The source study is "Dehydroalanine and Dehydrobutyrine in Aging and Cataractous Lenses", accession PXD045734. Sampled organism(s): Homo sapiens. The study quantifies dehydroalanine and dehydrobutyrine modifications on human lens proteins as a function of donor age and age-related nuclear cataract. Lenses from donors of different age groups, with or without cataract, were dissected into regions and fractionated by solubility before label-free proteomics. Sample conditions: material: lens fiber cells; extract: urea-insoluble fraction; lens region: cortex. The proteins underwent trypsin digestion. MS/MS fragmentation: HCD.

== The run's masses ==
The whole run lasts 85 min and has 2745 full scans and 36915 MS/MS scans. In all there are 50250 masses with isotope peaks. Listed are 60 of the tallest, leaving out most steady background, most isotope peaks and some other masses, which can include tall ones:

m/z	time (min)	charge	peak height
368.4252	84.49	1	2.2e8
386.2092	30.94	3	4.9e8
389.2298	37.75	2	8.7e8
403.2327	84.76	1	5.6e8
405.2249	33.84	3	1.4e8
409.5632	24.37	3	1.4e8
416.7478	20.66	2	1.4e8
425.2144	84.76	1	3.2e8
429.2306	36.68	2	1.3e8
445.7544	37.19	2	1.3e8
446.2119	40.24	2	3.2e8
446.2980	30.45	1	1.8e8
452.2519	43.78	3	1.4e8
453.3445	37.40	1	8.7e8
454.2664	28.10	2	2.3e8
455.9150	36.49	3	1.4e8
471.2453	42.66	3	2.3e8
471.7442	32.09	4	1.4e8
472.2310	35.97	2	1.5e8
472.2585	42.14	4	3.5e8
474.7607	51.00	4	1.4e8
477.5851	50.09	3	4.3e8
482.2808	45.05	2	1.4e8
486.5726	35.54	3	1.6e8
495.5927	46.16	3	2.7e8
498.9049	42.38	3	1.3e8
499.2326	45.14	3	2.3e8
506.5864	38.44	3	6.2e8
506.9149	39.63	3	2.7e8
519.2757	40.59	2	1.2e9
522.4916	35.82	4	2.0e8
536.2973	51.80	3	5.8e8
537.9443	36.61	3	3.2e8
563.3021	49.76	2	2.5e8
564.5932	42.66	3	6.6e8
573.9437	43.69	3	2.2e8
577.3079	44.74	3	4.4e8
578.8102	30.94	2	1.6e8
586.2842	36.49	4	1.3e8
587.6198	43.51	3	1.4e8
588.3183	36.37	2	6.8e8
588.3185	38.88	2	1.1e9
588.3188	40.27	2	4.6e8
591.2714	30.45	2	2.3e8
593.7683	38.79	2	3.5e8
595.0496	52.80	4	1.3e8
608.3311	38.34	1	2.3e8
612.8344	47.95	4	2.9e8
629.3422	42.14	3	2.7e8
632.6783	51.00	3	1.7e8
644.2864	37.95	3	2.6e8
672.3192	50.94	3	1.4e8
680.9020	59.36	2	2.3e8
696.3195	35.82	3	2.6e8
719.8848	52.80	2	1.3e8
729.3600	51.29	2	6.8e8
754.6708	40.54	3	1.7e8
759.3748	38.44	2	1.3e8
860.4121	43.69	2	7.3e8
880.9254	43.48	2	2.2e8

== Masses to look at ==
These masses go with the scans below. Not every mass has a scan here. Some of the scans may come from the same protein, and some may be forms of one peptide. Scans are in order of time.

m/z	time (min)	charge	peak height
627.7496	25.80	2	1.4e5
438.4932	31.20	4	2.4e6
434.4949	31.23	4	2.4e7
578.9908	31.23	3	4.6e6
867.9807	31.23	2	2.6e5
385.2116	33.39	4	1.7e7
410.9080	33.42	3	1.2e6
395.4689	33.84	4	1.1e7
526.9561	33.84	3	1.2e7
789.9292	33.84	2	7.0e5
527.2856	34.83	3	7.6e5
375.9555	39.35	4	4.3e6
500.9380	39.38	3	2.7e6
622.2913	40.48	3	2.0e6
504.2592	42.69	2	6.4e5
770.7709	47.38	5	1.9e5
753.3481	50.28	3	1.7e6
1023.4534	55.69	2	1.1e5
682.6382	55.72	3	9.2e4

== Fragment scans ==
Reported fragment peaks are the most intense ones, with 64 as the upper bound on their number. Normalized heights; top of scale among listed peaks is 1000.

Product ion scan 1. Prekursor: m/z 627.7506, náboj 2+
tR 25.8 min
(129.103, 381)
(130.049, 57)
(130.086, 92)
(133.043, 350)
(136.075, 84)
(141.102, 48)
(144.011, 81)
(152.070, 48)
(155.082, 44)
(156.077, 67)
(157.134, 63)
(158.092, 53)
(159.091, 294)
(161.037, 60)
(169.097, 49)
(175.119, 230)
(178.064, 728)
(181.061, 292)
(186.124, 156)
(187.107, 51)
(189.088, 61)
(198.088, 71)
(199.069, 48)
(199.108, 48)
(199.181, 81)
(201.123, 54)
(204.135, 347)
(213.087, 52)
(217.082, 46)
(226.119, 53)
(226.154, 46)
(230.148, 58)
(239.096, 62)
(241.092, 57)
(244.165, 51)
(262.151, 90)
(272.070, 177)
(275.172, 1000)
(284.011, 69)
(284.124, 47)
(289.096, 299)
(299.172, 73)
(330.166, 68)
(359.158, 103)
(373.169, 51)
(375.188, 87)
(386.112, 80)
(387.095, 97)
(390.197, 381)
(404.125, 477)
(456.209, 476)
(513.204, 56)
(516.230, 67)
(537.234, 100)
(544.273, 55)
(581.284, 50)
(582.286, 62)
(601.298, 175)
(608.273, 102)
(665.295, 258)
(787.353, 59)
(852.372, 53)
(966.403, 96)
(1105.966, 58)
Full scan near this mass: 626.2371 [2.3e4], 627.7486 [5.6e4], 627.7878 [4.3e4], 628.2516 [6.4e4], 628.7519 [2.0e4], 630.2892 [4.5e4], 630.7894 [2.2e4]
Peak annotations: -
Candidate: no peptide assigned

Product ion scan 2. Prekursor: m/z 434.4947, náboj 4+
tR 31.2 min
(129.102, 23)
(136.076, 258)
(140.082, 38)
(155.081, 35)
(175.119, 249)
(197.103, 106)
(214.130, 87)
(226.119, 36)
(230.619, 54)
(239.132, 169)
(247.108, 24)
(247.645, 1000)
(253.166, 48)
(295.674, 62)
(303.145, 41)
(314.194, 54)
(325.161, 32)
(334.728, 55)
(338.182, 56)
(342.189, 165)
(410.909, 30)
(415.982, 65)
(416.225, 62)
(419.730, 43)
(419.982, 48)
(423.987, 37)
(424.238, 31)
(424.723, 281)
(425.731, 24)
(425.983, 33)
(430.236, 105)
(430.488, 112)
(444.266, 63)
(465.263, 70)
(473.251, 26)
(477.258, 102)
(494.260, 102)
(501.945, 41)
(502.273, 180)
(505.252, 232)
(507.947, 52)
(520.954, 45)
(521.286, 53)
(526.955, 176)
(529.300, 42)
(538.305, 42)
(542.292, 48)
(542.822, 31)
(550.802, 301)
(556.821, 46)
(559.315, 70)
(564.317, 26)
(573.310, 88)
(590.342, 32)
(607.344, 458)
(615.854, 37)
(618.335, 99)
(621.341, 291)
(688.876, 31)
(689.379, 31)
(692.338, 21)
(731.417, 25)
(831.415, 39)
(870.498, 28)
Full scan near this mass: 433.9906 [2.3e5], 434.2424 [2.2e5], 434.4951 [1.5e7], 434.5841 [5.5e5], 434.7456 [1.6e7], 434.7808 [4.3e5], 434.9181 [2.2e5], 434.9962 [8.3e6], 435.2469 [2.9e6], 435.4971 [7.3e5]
Peak annotations:
| m/z | ion |
|---|---|
| 175.119 | y1+ |
| 247.645 | y3++ |
| 424.723 | y6++ |
| 559.315 | y8++ |
| 615.854 | y9++ |
| 410.909 | y9+++ |
| 465.263 | y10+++ |
| 507.947 | y11+++ |
| 214.130 | b2+ |
| 342.189 | b3+ |
| 505.252 | b4+ |
| 618.335 | b5+ |
| 731.417 | b6+ |
| 444.266 | b7++ |
| 556.821 | b9++ |
| 621.341 | b10++ |
| 520.954 | b12+++ |
| 477.258 | y3-NH3+ |
| 239.132 | y3-NH3++ |
| 831.415 | y6-NH3+ |
| 494.260 | y7-NH3++ |
| 550.802 | y8-NH3++ |
| 607.344 | y9-NH3++ |
| 688.876 | y10-NH3++ |
| 197.103 | b2-NH3+ |
| 325.161 | b3-NH3+ |
| 870.498 | b7-NH3+ |
| 314.194 | a3+ |
| 590.342 | a5+ |
| 430.236 | prec-NH3++++ |
| 226.119 | int(PQ) |
| 136.076 | imm. Y |
| 430.488 | prec-NH3++++ M+1 |
| 521.286 | b12+++ M+1 |
| 689.379 | y10-NH3++ M+1 |
Candidate: GRQYLLRPQEYRR (prob. 0.99)
From: Gamma-crystallin C (CRYGC, P07315)

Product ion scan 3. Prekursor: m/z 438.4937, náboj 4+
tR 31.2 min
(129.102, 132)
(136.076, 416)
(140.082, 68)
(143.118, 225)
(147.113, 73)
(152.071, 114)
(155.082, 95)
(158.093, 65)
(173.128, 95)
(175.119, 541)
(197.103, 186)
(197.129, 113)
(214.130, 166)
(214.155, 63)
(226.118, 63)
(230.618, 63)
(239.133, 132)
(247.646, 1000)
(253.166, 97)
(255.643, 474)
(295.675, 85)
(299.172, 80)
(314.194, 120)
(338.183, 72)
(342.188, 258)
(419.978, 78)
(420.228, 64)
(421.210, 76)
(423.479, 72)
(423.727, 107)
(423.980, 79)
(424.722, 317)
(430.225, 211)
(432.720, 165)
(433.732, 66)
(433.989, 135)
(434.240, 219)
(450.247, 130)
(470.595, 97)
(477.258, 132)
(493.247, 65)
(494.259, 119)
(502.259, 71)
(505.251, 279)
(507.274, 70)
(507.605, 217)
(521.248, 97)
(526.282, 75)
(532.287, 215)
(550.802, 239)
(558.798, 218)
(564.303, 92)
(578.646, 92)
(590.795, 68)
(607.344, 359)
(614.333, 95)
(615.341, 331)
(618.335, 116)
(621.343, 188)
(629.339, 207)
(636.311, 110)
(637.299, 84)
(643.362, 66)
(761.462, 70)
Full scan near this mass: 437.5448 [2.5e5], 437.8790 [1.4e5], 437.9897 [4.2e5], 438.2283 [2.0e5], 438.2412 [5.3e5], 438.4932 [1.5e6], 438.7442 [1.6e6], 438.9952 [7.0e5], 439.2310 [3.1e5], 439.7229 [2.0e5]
Relative to scan 2, the neutral mass is about 16.00 Da heavier. Recurring here: scan 2's b2+, b3+, b4+, b5+, y1+ and y3++. Moved by the same mass, divided by the ion's charge: scan 2's b10++ to 629.339, b12+++ to 526.282, y6++ to 432.720, y10+++ to 470.595.
Peak annotations:
| m/z | ion |
|---|---|
| 175.119 | y1+ |
| 247.646 | y3++ |
| 432.720 | y6++ |
| 470.595 | y10+++ |
| 214.130 | b2+ |
| 342.188 | b3+ |
| 505.251 | b4+ |
| 618.335 | b5+ |
| 629.339 | b10++ |
| 526.282 | b12+++ |
| 158.093 | y1-NH3+ |
| 477.258 | y3-NH3+ |
| 239.133 | y3-NH3++ |
| 502.259 | y7-NH3++ |
| 558.798 | y8-NH3++ |
| 615.341 | y9-NH3++ |
| 197.103 | b2-NH3+ |
| 314.194 | a3+ |
| 433.989 | prec-H2O++++ |
| 434.240 | prec-NH3++++ |
| 136.076 | imm. Y |
Candidate: GRQYLLRP[Oxidation]QEYRR (prob. 0.70)
From: Gamma-crystallin C (CRYGC, P07315), if the peptide is right

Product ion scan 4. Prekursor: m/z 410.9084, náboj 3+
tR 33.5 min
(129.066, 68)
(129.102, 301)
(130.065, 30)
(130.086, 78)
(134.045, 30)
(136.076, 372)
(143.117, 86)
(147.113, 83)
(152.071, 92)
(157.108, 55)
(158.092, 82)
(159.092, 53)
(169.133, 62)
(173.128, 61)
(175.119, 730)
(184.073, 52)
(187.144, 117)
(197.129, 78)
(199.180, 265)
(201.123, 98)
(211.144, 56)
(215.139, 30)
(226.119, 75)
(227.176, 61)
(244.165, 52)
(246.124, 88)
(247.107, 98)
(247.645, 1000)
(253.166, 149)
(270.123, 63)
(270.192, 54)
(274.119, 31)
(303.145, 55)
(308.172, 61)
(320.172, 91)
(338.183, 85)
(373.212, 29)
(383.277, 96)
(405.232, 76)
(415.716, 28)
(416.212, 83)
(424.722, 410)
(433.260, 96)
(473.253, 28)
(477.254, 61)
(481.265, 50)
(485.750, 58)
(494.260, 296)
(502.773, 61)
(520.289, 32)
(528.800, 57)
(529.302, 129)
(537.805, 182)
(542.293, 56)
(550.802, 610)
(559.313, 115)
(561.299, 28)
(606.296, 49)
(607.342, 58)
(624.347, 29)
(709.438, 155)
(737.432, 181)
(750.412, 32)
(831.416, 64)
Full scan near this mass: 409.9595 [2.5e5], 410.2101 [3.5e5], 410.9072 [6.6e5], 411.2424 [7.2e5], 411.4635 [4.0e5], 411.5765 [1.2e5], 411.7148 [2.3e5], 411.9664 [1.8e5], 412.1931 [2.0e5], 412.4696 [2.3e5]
Against scan 2, this peptide measures about 504.25 Da lighter. Recurring here: scan 2's y1+, y3++, y6++ and y8++. Moved by the same mass: that scan's b6+ to 227.176 (b2+ here).
Peak annotations:
| m/z | ion |
|---|---|
| 175.119 | y1+ |
| 247.645 | y3++ |
| 424.722 | y6++ |
| 502.773 | y7++ |
| 559.313 | y8++ |
| 373.212 | y8+++ |
| 227.176 | b2+ |
| 383.277 | b3+ |
| 737.432 | b6+ |
| 528.800 | b8++ |
| 157.108 | y1-H2O+ |
| 158.092 | y1-NH3+ |
| 477.254 | y3-NH3+ |
| 606.296 | y4-NH3+ |
| 831.416 | y6-NH3+ |
| 415.716 | y6-H2O++ |
| 416.212 | y6-NH3++ |
| 494.260 | y7-NH3++ |
| 550.802 | y8-NH3++ |
| 520.289 | b8-NH3++ |
| 199.180 | a2+ |
| 709.438 | a6+ |
| 405.232 | prec-NH3+++ |
| 226.119 | int(PQ) |
| 270.192 | int(LR) |
| 320.172 | int(YR) |
| 136.076 | imm. Y |
Candidate: LLRPQEYRR (prob. 0.98)
From: Gamma-crystallin C (CRYGC, P07315)

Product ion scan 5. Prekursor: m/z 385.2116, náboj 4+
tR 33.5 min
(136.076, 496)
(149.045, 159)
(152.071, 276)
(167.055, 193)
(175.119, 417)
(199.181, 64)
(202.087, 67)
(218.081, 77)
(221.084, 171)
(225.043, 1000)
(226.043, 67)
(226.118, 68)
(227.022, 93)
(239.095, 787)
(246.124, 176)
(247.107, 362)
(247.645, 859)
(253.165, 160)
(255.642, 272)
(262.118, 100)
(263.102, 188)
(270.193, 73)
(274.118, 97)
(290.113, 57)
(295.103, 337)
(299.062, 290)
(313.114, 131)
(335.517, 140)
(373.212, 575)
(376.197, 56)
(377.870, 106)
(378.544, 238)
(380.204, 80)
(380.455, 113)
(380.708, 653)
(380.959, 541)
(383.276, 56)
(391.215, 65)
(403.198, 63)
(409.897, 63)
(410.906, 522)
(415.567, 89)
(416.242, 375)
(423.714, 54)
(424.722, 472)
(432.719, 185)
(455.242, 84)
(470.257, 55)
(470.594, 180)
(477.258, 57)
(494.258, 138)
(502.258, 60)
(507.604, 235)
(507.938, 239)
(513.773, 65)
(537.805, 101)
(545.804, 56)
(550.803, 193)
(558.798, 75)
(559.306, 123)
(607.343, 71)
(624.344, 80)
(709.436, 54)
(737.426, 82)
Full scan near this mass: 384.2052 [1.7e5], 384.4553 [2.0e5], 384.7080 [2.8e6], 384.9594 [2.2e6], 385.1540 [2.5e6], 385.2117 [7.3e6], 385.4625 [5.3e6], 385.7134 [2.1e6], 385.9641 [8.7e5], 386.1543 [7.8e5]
Peak annotations: -
Candidate: not identified

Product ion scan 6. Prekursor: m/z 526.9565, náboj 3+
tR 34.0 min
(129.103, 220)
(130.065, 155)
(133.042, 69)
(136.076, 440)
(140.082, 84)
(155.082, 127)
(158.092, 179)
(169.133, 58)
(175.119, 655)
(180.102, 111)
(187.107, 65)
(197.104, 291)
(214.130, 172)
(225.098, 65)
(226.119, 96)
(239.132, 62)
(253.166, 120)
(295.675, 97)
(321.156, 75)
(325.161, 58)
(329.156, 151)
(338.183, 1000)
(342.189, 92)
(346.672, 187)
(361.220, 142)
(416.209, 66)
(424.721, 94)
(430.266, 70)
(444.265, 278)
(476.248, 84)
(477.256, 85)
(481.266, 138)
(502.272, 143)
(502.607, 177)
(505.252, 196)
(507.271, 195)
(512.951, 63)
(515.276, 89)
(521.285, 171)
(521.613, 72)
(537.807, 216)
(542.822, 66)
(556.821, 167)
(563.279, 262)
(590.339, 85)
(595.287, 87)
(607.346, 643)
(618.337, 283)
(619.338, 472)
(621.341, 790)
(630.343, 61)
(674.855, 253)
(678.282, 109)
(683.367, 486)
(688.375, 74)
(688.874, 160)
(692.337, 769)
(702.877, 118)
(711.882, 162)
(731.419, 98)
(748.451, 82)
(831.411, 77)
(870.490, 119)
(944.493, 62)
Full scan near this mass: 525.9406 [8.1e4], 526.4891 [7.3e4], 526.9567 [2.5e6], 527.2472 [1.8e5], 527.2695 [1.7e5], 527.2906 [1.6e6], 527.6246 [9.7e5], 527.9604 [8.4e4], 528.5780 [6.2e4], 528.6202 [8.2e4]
Relative to scan 2, the neutral mass is about 156.10 Da lighter. Shared peaks include scan 2's b3+, b4+, b5+, b6+, b7++, b9++, b10++ and y1+. Shifted by that mass, divided by the ion's charge: that scan's y6++ to 346.672 (y5++ here), y8++ to 481.266 (y7++ here), y9++ to 537.807 (y8++ here).
Peak annotations:
| m/z | ion |
|---|---|
| 175.119 | y1+ |
| 338.183 | y2+ |
| 595.287 | y4+ |
| 692.337 | y5+ |
| 346.672 | y5++ |
| 424.721 | y6++ |
| 481.266 | y7++ |
| 537.807 | y8++ |
| 619.338 | y9++ |
| 683.367 | y10++ |
| 214.130 | b2+ |
| 342.189 | b3+ |
| 505.252 | b4+ |
| 618.337 | b5+ |
| 731.419 | b6+ |
| 444.265 | b7++ |
| 556.821 | b9++ |
| 621.341 | b10++ |
| 702.877 | b11++ |
| 158.092 | y1-NH3+ |
| 321.156 | y2-NH3+ |
| 831.411 | y6-NH3+ |
| 416.209 | y6-NH3++ |
| 944.493 | y7-NH3+ |
| 674.855 | y10-NH3++ |
| 197.104 | b2-NH3+ |
| 325.161 | b3-NH3+ |
| 870.490 | b7-NH3+ |
| 477.256 | a4+ |
| 590.339 | a5+ |
| 521.285 | prec-NH3+++ |
| 226.119 | int(PQ) |
| 136.076 | imm. Y |
Candidate: GRQYLLRPQEYR (prob. 0.99)
From: Gamma-crystallin C (CRYGC, P07315)

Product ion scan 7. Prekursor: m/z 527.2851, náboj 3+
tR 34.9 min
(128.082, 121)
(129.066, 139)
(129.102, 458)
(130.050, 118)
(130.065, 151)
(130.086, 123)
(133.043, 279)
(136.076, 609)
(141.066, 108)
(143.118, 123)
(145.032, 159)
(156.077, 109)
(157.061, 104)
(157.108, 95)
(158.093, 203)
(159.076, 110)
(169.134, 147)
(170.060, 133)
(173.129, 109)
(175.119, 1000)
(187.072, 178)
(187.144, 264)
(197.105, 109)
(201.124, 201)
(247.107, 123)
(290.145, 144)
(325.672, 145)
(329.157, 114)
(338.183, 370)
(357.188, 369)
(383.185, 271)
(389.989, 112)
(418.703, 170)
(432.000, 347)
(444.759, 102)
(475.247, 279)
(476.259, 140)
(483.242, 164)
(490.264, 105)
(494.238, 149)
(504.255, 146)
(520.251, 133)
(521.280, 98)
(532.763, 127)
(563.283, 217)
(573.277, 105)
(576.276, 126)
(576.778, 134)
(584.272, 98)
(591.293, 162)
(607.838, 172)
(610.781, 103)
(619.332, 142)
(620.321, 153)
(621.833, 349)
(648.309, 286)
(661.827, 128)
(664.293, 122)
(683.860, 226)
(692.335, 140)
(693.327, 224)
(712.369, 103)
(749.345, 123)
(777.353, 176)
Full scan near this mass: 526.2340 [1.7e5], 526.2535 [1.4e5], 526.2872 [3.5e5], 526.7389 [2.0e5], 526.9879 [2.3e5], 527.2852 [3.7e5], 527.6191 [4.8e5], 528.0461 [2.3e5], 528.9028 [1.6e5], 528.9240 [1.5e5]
Compared with scan 6, this peptide measures about 0.99 Da heavier. The peaks in common include scan 6's y1+, y2+ and y5+. Moved by the same mass, divided by the ion's charge: scan 6's b7++ to 444.759, b10++ to 621.833, y10++ to 683.860.
Peak annotations:
| m/z | ion |
|---|---|
| 175.119 | y1+ |
| 338.183 | y2+ |
| 692.335 | y5+ |
| 683.860 | y10++ |
| 444.759 | b7++ |
| 621.833 | b10++ |
| 157.108 | y1-H2O+ |
| 158.093 | y1-NH3+ |
| 197.105 | b2-NH3+ |
| 521.280 | prec-H2O+++ |
| 136.076 | imm. Y |
Candidate: GRQ[Deamidated]YLLRPQEYR (prob. 0.55)
From: Gamma-crystallin C (CRYGC, P07315), if the peptide is right

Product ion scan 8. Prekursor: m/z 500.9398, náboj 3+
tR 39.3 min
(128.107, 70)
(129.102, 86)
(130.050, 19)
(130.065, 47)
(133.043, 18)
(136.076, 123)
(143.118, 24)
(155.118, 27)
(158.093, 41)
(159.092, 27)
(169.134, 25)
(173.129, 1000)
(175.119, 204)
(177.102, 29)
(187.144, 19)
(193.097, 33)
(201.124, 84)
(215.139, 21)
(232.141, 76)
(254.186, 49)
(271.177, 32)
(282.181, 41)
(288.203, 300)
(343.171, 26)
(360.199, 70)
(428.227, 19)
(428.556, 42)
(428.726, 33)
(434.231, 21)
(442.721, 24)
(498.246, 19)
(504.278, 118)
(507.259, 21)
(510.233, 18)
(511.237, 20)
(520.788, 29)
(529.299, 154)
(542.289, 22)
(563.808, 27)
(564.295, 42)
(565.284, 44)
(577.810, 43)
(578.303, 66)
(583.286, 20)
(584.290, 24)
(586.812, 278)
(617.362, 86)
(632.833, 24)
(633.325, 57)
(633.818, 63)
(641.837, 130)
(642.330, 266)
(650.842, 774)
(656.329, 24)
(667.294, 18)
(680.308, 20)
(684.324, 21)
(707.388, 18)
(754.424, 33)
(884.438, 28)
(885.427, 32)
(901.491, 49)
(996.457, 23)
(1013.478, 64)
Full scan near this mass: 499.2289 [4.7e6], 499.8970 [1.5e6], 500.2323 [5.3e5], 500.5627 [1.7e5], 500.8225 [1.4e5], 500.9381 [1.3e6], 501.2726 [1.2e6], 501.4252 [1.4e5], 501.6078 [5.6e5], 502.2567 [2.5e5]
Peak annotations:
| m/z | ion |
|---|---|
| 175.119 | y1+ |
| 288.203 | y2+ |
| 504.278 | y4+ |
| 617.362 | y5+ |
| 754.424 | y6+ |
| 901.491 | y7+ |
| 529.299 | y8++ |
| 586.812 | y9++ |
| 650.842 | y10++ |
| 434.231 | y10+++ |
| 707.388 | y11++ |
| 201.124 | b2+ |
| 884.438 | b7+ |
| 442.721 | b7++ |
| 158.093 | y1-NH3+ |
| 271.177 | y2-NH3+ |
| 520.788 | y8-NH3++ |
| 577.810 | y9-H2O++ |
| 578.303 | y9-NH3++ |
| 641.837 | y10-H2O++ |
| 642.330 | y10-NH3++ |
| 583.286 | b5-NH3+ |
| 173.129 | a2+ |
Candidate: SIQDRFHLSEIR (prob. 0.99)
From: Gamma-crystallin C (CRYGC, P07315)

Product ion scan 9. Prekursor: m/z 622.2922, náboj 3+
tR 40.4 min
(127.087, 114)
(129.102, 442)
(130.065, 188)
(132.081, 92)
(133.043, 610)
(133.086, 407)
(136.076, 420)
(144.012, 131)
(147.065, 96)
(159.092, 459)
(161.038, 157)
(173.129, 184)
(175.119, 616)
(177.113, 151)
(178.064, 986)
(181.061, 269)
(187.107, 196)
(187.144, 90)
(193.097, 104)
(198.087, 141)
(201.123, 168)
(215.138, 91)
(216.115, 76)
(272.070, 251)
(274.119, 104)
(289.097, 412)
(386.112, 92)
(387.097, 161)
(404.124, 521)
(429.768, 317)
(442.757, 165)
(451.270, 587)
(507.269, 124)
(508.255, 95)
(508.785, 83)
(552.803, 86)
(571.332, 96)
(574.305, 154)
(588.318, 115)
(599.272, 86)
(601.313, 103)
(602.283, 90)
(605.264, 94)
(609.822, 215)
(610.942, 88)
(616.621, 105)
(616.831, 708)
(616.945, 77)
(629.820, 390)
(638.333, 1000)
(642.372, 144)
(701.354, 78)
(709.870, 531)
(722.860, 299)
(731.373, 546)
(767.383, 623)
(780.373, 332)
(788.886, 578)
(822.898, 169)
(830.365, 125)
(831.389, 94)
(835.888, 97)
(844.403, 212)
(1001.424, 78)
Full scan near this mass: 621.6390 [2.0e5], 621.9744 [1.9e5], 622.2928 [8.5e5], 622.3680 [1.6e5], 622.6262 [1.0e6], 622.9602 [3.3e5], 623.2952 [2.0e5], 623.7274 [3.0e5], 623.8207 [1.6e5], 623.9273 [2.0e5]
Peak annotations:
| m/z | ion |
|---|---|
| 175.119 | y1+ |
| 451.270 | y8++ |
| 508.785 | y9++ |
| 574.305 | y10++ |
| 609.822 | y11++ |
| 638.333 | y12++ |
| 731.373 | y13++ |
| 788.886 | y14++ |
| 289.097 | b2+ |
| 404.124 | b3+ |
| 571.332 | y5-NH3+ |
| 642.372 | y6-NH3+ |
| 442.757 | y8-NH3++ |
| 601.313 | y11-NH3++ |
| 629.820 | y12-NH3++ |
| 722.860 | y13-NH3++ |
| 780.373 | y14-NH3++ |
| 844.403 | y15-NH3++ |
| 272.070 | b2-NH3+ |
| 386.112 | b3-H2O+ |
| 387.097 | b3-NH3+ |
| 133.043 | a1+ |
| 616.621 | prec-NH3+++ |
| 173.129 | int(SL-CO) |
| 201.123 | int(SL) |
| 159.092 | imm. W |
Candidate: C[Carbamidomethyl]QDWGAMDAK[Carbamyl]AGSLRR (prob. 0.85)
From: Gamma-crystallin C (CRYGC, P07315)

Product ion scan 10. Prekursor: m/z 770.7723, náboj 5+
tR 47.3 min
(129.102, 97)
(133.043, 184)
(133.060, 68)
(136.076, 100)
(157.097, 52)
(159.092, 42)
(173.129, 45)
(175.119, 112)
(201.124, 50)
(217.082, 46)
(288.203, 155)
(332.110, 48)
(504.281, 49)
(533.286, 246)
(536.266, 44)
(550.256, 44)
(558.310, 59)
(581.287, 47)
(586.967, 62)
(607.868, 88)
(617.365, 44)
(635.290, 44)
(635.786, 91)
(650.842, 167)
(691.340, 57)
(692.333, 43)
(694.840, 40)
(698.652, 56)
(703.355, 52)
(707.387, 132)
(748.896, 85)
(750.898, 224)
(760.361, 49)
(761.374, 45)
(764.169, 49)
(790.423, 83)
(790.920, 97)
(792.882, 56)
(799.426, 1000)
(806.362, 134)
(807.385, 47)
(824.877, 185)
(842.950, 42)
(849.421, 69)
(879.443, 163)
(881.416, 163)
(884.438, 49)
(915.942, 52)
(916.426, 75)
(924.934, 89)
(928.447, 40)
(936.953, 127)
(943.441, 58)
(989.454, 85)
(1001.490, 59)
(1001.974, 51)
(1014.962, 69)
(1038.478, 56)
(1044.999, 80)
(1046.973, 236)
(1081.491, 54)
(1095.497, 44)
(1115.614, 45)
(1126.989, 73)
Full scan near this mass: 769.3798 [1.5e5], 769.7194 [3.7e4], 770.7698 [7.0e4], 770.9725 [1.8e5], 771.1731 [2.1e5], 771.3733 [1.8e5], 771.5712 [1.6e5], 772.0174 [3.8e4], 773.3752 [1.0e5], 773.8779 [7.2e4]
Against scan 8, the neutral mass is about 2349.03 Da heavier. Recurring here: that scan's y1+, y2+, y4+, y5+, y10++ and y11++.
Peak annotations:
| m/z | ion |
|---|---|
| 175.119 | y1+ |
| 288.203 | y2+ |
| 504.281 | y4+ |
| 617.365 | y5+ |
| 650.842 | y10++ |
| 707.387 | y11++ |
| 750.898 | y12++ |
| 799.426 | y13++ |
| 533.286 | y13+++ |
| 879.443 | y14++ |
| 936.953 | y15++ |
| 1001.490 | y16++ |
| 1044.999 | y17++ |
| 691.340 | b5+ |
| 806.362 | b6+ |
| 943.441 | b7+ |
| 536.266 | b8++ |
| 694.840 | b11++ |
| 760.361 | b12++ |
| 824.877 | b13++ |
| 550.256 | b13+++ |
| 881.416 | b14++ |
| 924.934 | b15++ |
| 989.454 | b16++ |
| 1046.973 | b17++ |
| 1126.989 | b18++ |
| 790.423 | y13-H2O++ |
| 790.920 | y13-NH3++ |
| 928.447 | y15-NH3++ |
| 915.942 | b15-H2O++ |
| 916.426 | b15-NH3++ |
| 173.129 | int(LS-CO) |
| 201.124 | int(LS) |
| 217.082 | int(SE) |
| 332.110 | int(SED) |
| 133.043 | imm. C(cam) |
| 136.076 | imm. Y |
Candidate: LYEREDHKGLM[Oxidation]MELSEDC[Carbamidomethyl]PSIQDRFHLSEIR (prob. 0.80); or LYEREDHKGLMM[Oxidation]ELSEDC[Carbamidomethyl]PSIQDRFHLSEIR (prob. 0.15)
These differ only in where the modification sits.
From: Gamma-crystallin C (CRYGC, P07315)

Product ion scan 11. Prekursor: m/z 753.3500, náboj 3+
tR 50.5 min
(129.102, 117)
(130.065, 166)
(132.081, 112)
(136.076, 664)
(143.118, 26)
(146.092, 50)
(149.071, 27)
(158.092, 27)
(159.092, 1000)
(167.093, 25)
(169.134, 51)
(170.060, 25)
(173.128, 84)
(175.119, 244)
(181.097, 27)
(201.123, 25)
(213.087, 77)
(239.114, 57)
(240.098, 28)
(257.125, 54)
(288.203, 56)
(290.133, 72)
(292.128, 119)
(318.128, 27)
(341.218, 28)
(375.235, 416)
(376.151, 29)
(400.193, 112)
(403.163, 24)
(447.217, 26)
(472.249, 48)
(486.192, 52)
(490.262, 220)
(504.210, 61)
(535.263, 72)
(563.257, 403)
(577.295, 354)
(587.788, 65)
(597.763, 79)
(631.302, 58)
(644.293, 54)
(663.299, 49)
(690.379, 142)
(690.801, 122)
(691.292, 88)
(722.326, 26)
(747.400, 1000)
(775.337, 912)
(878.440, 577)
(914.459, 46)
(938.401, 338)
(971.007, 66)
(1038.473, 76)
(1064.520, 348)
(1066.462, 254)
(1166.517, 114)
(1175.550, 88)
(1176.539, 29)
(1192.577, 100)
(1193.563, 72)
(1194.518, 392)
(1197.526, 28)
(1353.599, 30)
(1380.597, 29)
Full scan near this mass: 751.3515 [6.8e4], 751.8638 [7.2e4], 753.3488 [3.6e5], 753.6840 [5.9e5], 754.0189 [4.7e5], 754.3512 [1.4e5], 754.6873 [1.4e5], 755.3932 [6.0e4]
Peak annotations:
| m/z | ion |
|---|---|
| 175.119 | y1+ |
| 288.203 | y2+ |
| 375.235 | y3+ |
| 490.262 | y4+ |
| 577.295 | y5+ |
| 690.379 | y6+ |
| 747.400 | y7+ |
| 878.440 | y8+ |
| 1064.520 | y9+ |
| 1192.577 | y10+ |
| 663.299 | y16+++ |
| 400.193 | b3+ |
| 563.257 | b4+ |
| 775.337 | b6+ |
| 938.401 | b7+ |
| 1066.462 | b8+ |
| 1194.518 | b9+ |
| 597.763 | b9++ |
| 1380.597 | b10+ |
| 690.801 | b10++ |
| 158.092 | y1-NH3+ |
| 472.249 | y4-H2O+ |
| 1175.550 | y10-NH3+ |
| 587.788 | y10-H2O++ |
| 535.263 | a4+ |
| 1166.517 | a9+ |
| 173.128 | int(LS-CO) |
| 201.123 | int(LS) |
| 213.087 | int(PD) |
| 257.125 | int(QQ) |
| 290.133 | int(WM-CO) |
| 292.128 | int(YQ) |
| 318.128 | int(WM) |
| 376.151 | int(YPD) |
| 504.210 | int(PDYQ) |
| 136.076 | imm. Y |
| 159.092 | imm. W |
Candidate: [Carbamidomethyl]-RGEYPDYQQWMGLSDSIR (prob. 0.45); or RGE[Carbamidomethyl]YPDYQQWMGLSDSIR (prob. 0.30)
These differ only in where the modification sits.
From: Gamma-crystallin C (CRYGC, P07315) (or a close relative), if the peptide is right

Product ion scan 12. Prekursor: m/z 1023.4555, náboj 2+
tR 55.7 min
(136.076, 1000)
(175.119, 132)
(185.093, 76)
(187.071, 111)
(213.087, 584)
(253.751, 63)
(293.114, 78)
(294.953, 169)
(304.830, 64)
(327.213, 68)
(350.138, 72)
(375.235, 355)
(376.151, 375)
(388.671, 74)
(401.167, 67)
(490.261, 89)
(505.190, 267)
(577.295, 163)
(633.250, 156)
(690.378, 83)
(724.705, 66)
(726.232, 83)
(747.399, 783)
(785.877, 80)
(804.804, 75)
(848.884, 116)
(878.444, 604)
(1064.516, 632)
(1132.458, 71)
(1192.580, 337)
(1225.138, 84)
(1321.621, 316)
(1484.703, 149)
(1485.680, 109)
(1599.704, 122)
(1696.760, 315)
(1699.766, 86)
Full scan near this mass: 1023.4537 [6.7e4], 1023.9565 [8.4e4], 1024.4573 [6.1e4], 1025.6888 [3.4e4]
Peak annotations:
| m/z | ion |
|---|---|
| 175.119 | y1+ |
| 375.235 | y3+ |
| 490.261 | y4+ |
| 577.295 | y5+ |
| 690.378 | y6+ |
| 747.399 | y7+ |
| 878.444 | y8+ |
| 1064.516 | y9+ |
| 1192.580 | y10+ |
| 1321.621 | y11+ |
| 1599.704 | y13+ |
| 1696.760 | y14+ |
| 848.884 | y14++ |
| 187.071 | b2+ |
| 350.138 | b3+ |
| 185.093 | int(PD-CO) |
| 213.087 | int(PD) |
| 293.114 | int(EY) |
| 376.151 | int(YPD) |
| 505.190 | int(EYPD) |
| 633.250 | int(PDYQ[Deamidated]Q) |
| 136.076 | imm. Y |
Candidate: GEYPDYQ[Deamidated]QWMGLSDSIR (prob. 0.98)
From: Gamma-crystallin C (CRYGC, P07315) (or a close relative)

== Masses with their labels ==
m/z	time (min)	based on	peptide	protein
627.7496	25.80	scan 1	unassigned	-
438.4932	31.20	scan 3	GRQYLLRP[Oxidation]QEYRR (uncertain)	CRYGC, if the peptide is right
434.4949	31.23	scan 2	GRQYLLRPQEYRR	CRYGC
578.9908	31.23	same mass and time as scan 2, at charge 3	GRQYLLRPQEYRR	CRYGC
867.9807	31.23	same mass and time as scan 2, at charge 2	GRQYLLRPQEYRR	CRYGC
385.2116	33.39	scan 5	unassigned	-
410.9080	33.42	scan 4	LLRPQEYRR	CRYGC
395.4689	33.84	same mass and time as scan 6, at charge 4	GRQYLLRPQEYR	CRYGC
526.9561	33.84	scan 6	GRQYLLRPQEYR	CRYGC
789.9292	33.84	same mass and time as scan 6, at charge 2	GRQYLLRPQEYR	CRYGC
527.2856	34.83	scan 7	GRQ[Deamidated]YLLRPQEYR (uncertain)	CRYGC, if the peptide is right
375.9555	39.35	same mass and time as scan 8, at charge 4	SIQDRFHLSEIR	CRYGC
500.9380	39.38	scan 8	SIQDRFHLSEIR	CRYGC
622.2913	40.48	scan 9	C[Carbamidomethyl]QDWGAMDAK[Carbamyl]AGSLRR	CRYGC
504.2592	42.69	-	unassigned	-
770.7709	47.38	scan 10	LYEREDHKGLM[Oxidation]MELSEDC[Carbamidomethyl]PSIQDRFHLSEIR (site uncertain)	CRYGC
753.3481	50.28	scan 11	[Carbamidomethyl]-RGEYPDYQQWMGLSDSIR (only a guess)	CRYGC (or a close relative), if the peptide is right
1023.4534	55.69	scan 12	GEYPDYQ[Deamidated]QWMGLSDSIR	CRYGC (or a close relative)
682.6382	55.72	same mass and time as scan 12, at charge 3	GEYPDYQ[Deamidated]QWMGLSDSIR	CRYGC (or a close relative)

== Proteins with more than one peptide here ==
- Scans 2, 4, 6, 8, 9, 10 and 12: 7 peptides of Gamma-crystallin C (CRYGC, P07315). These scans cover residues 61-77, 92-122 and 141-169 of its 174 residues. 1 of the peptides could also come from a close relative. Scans 3, 7 and 11 may belong here too.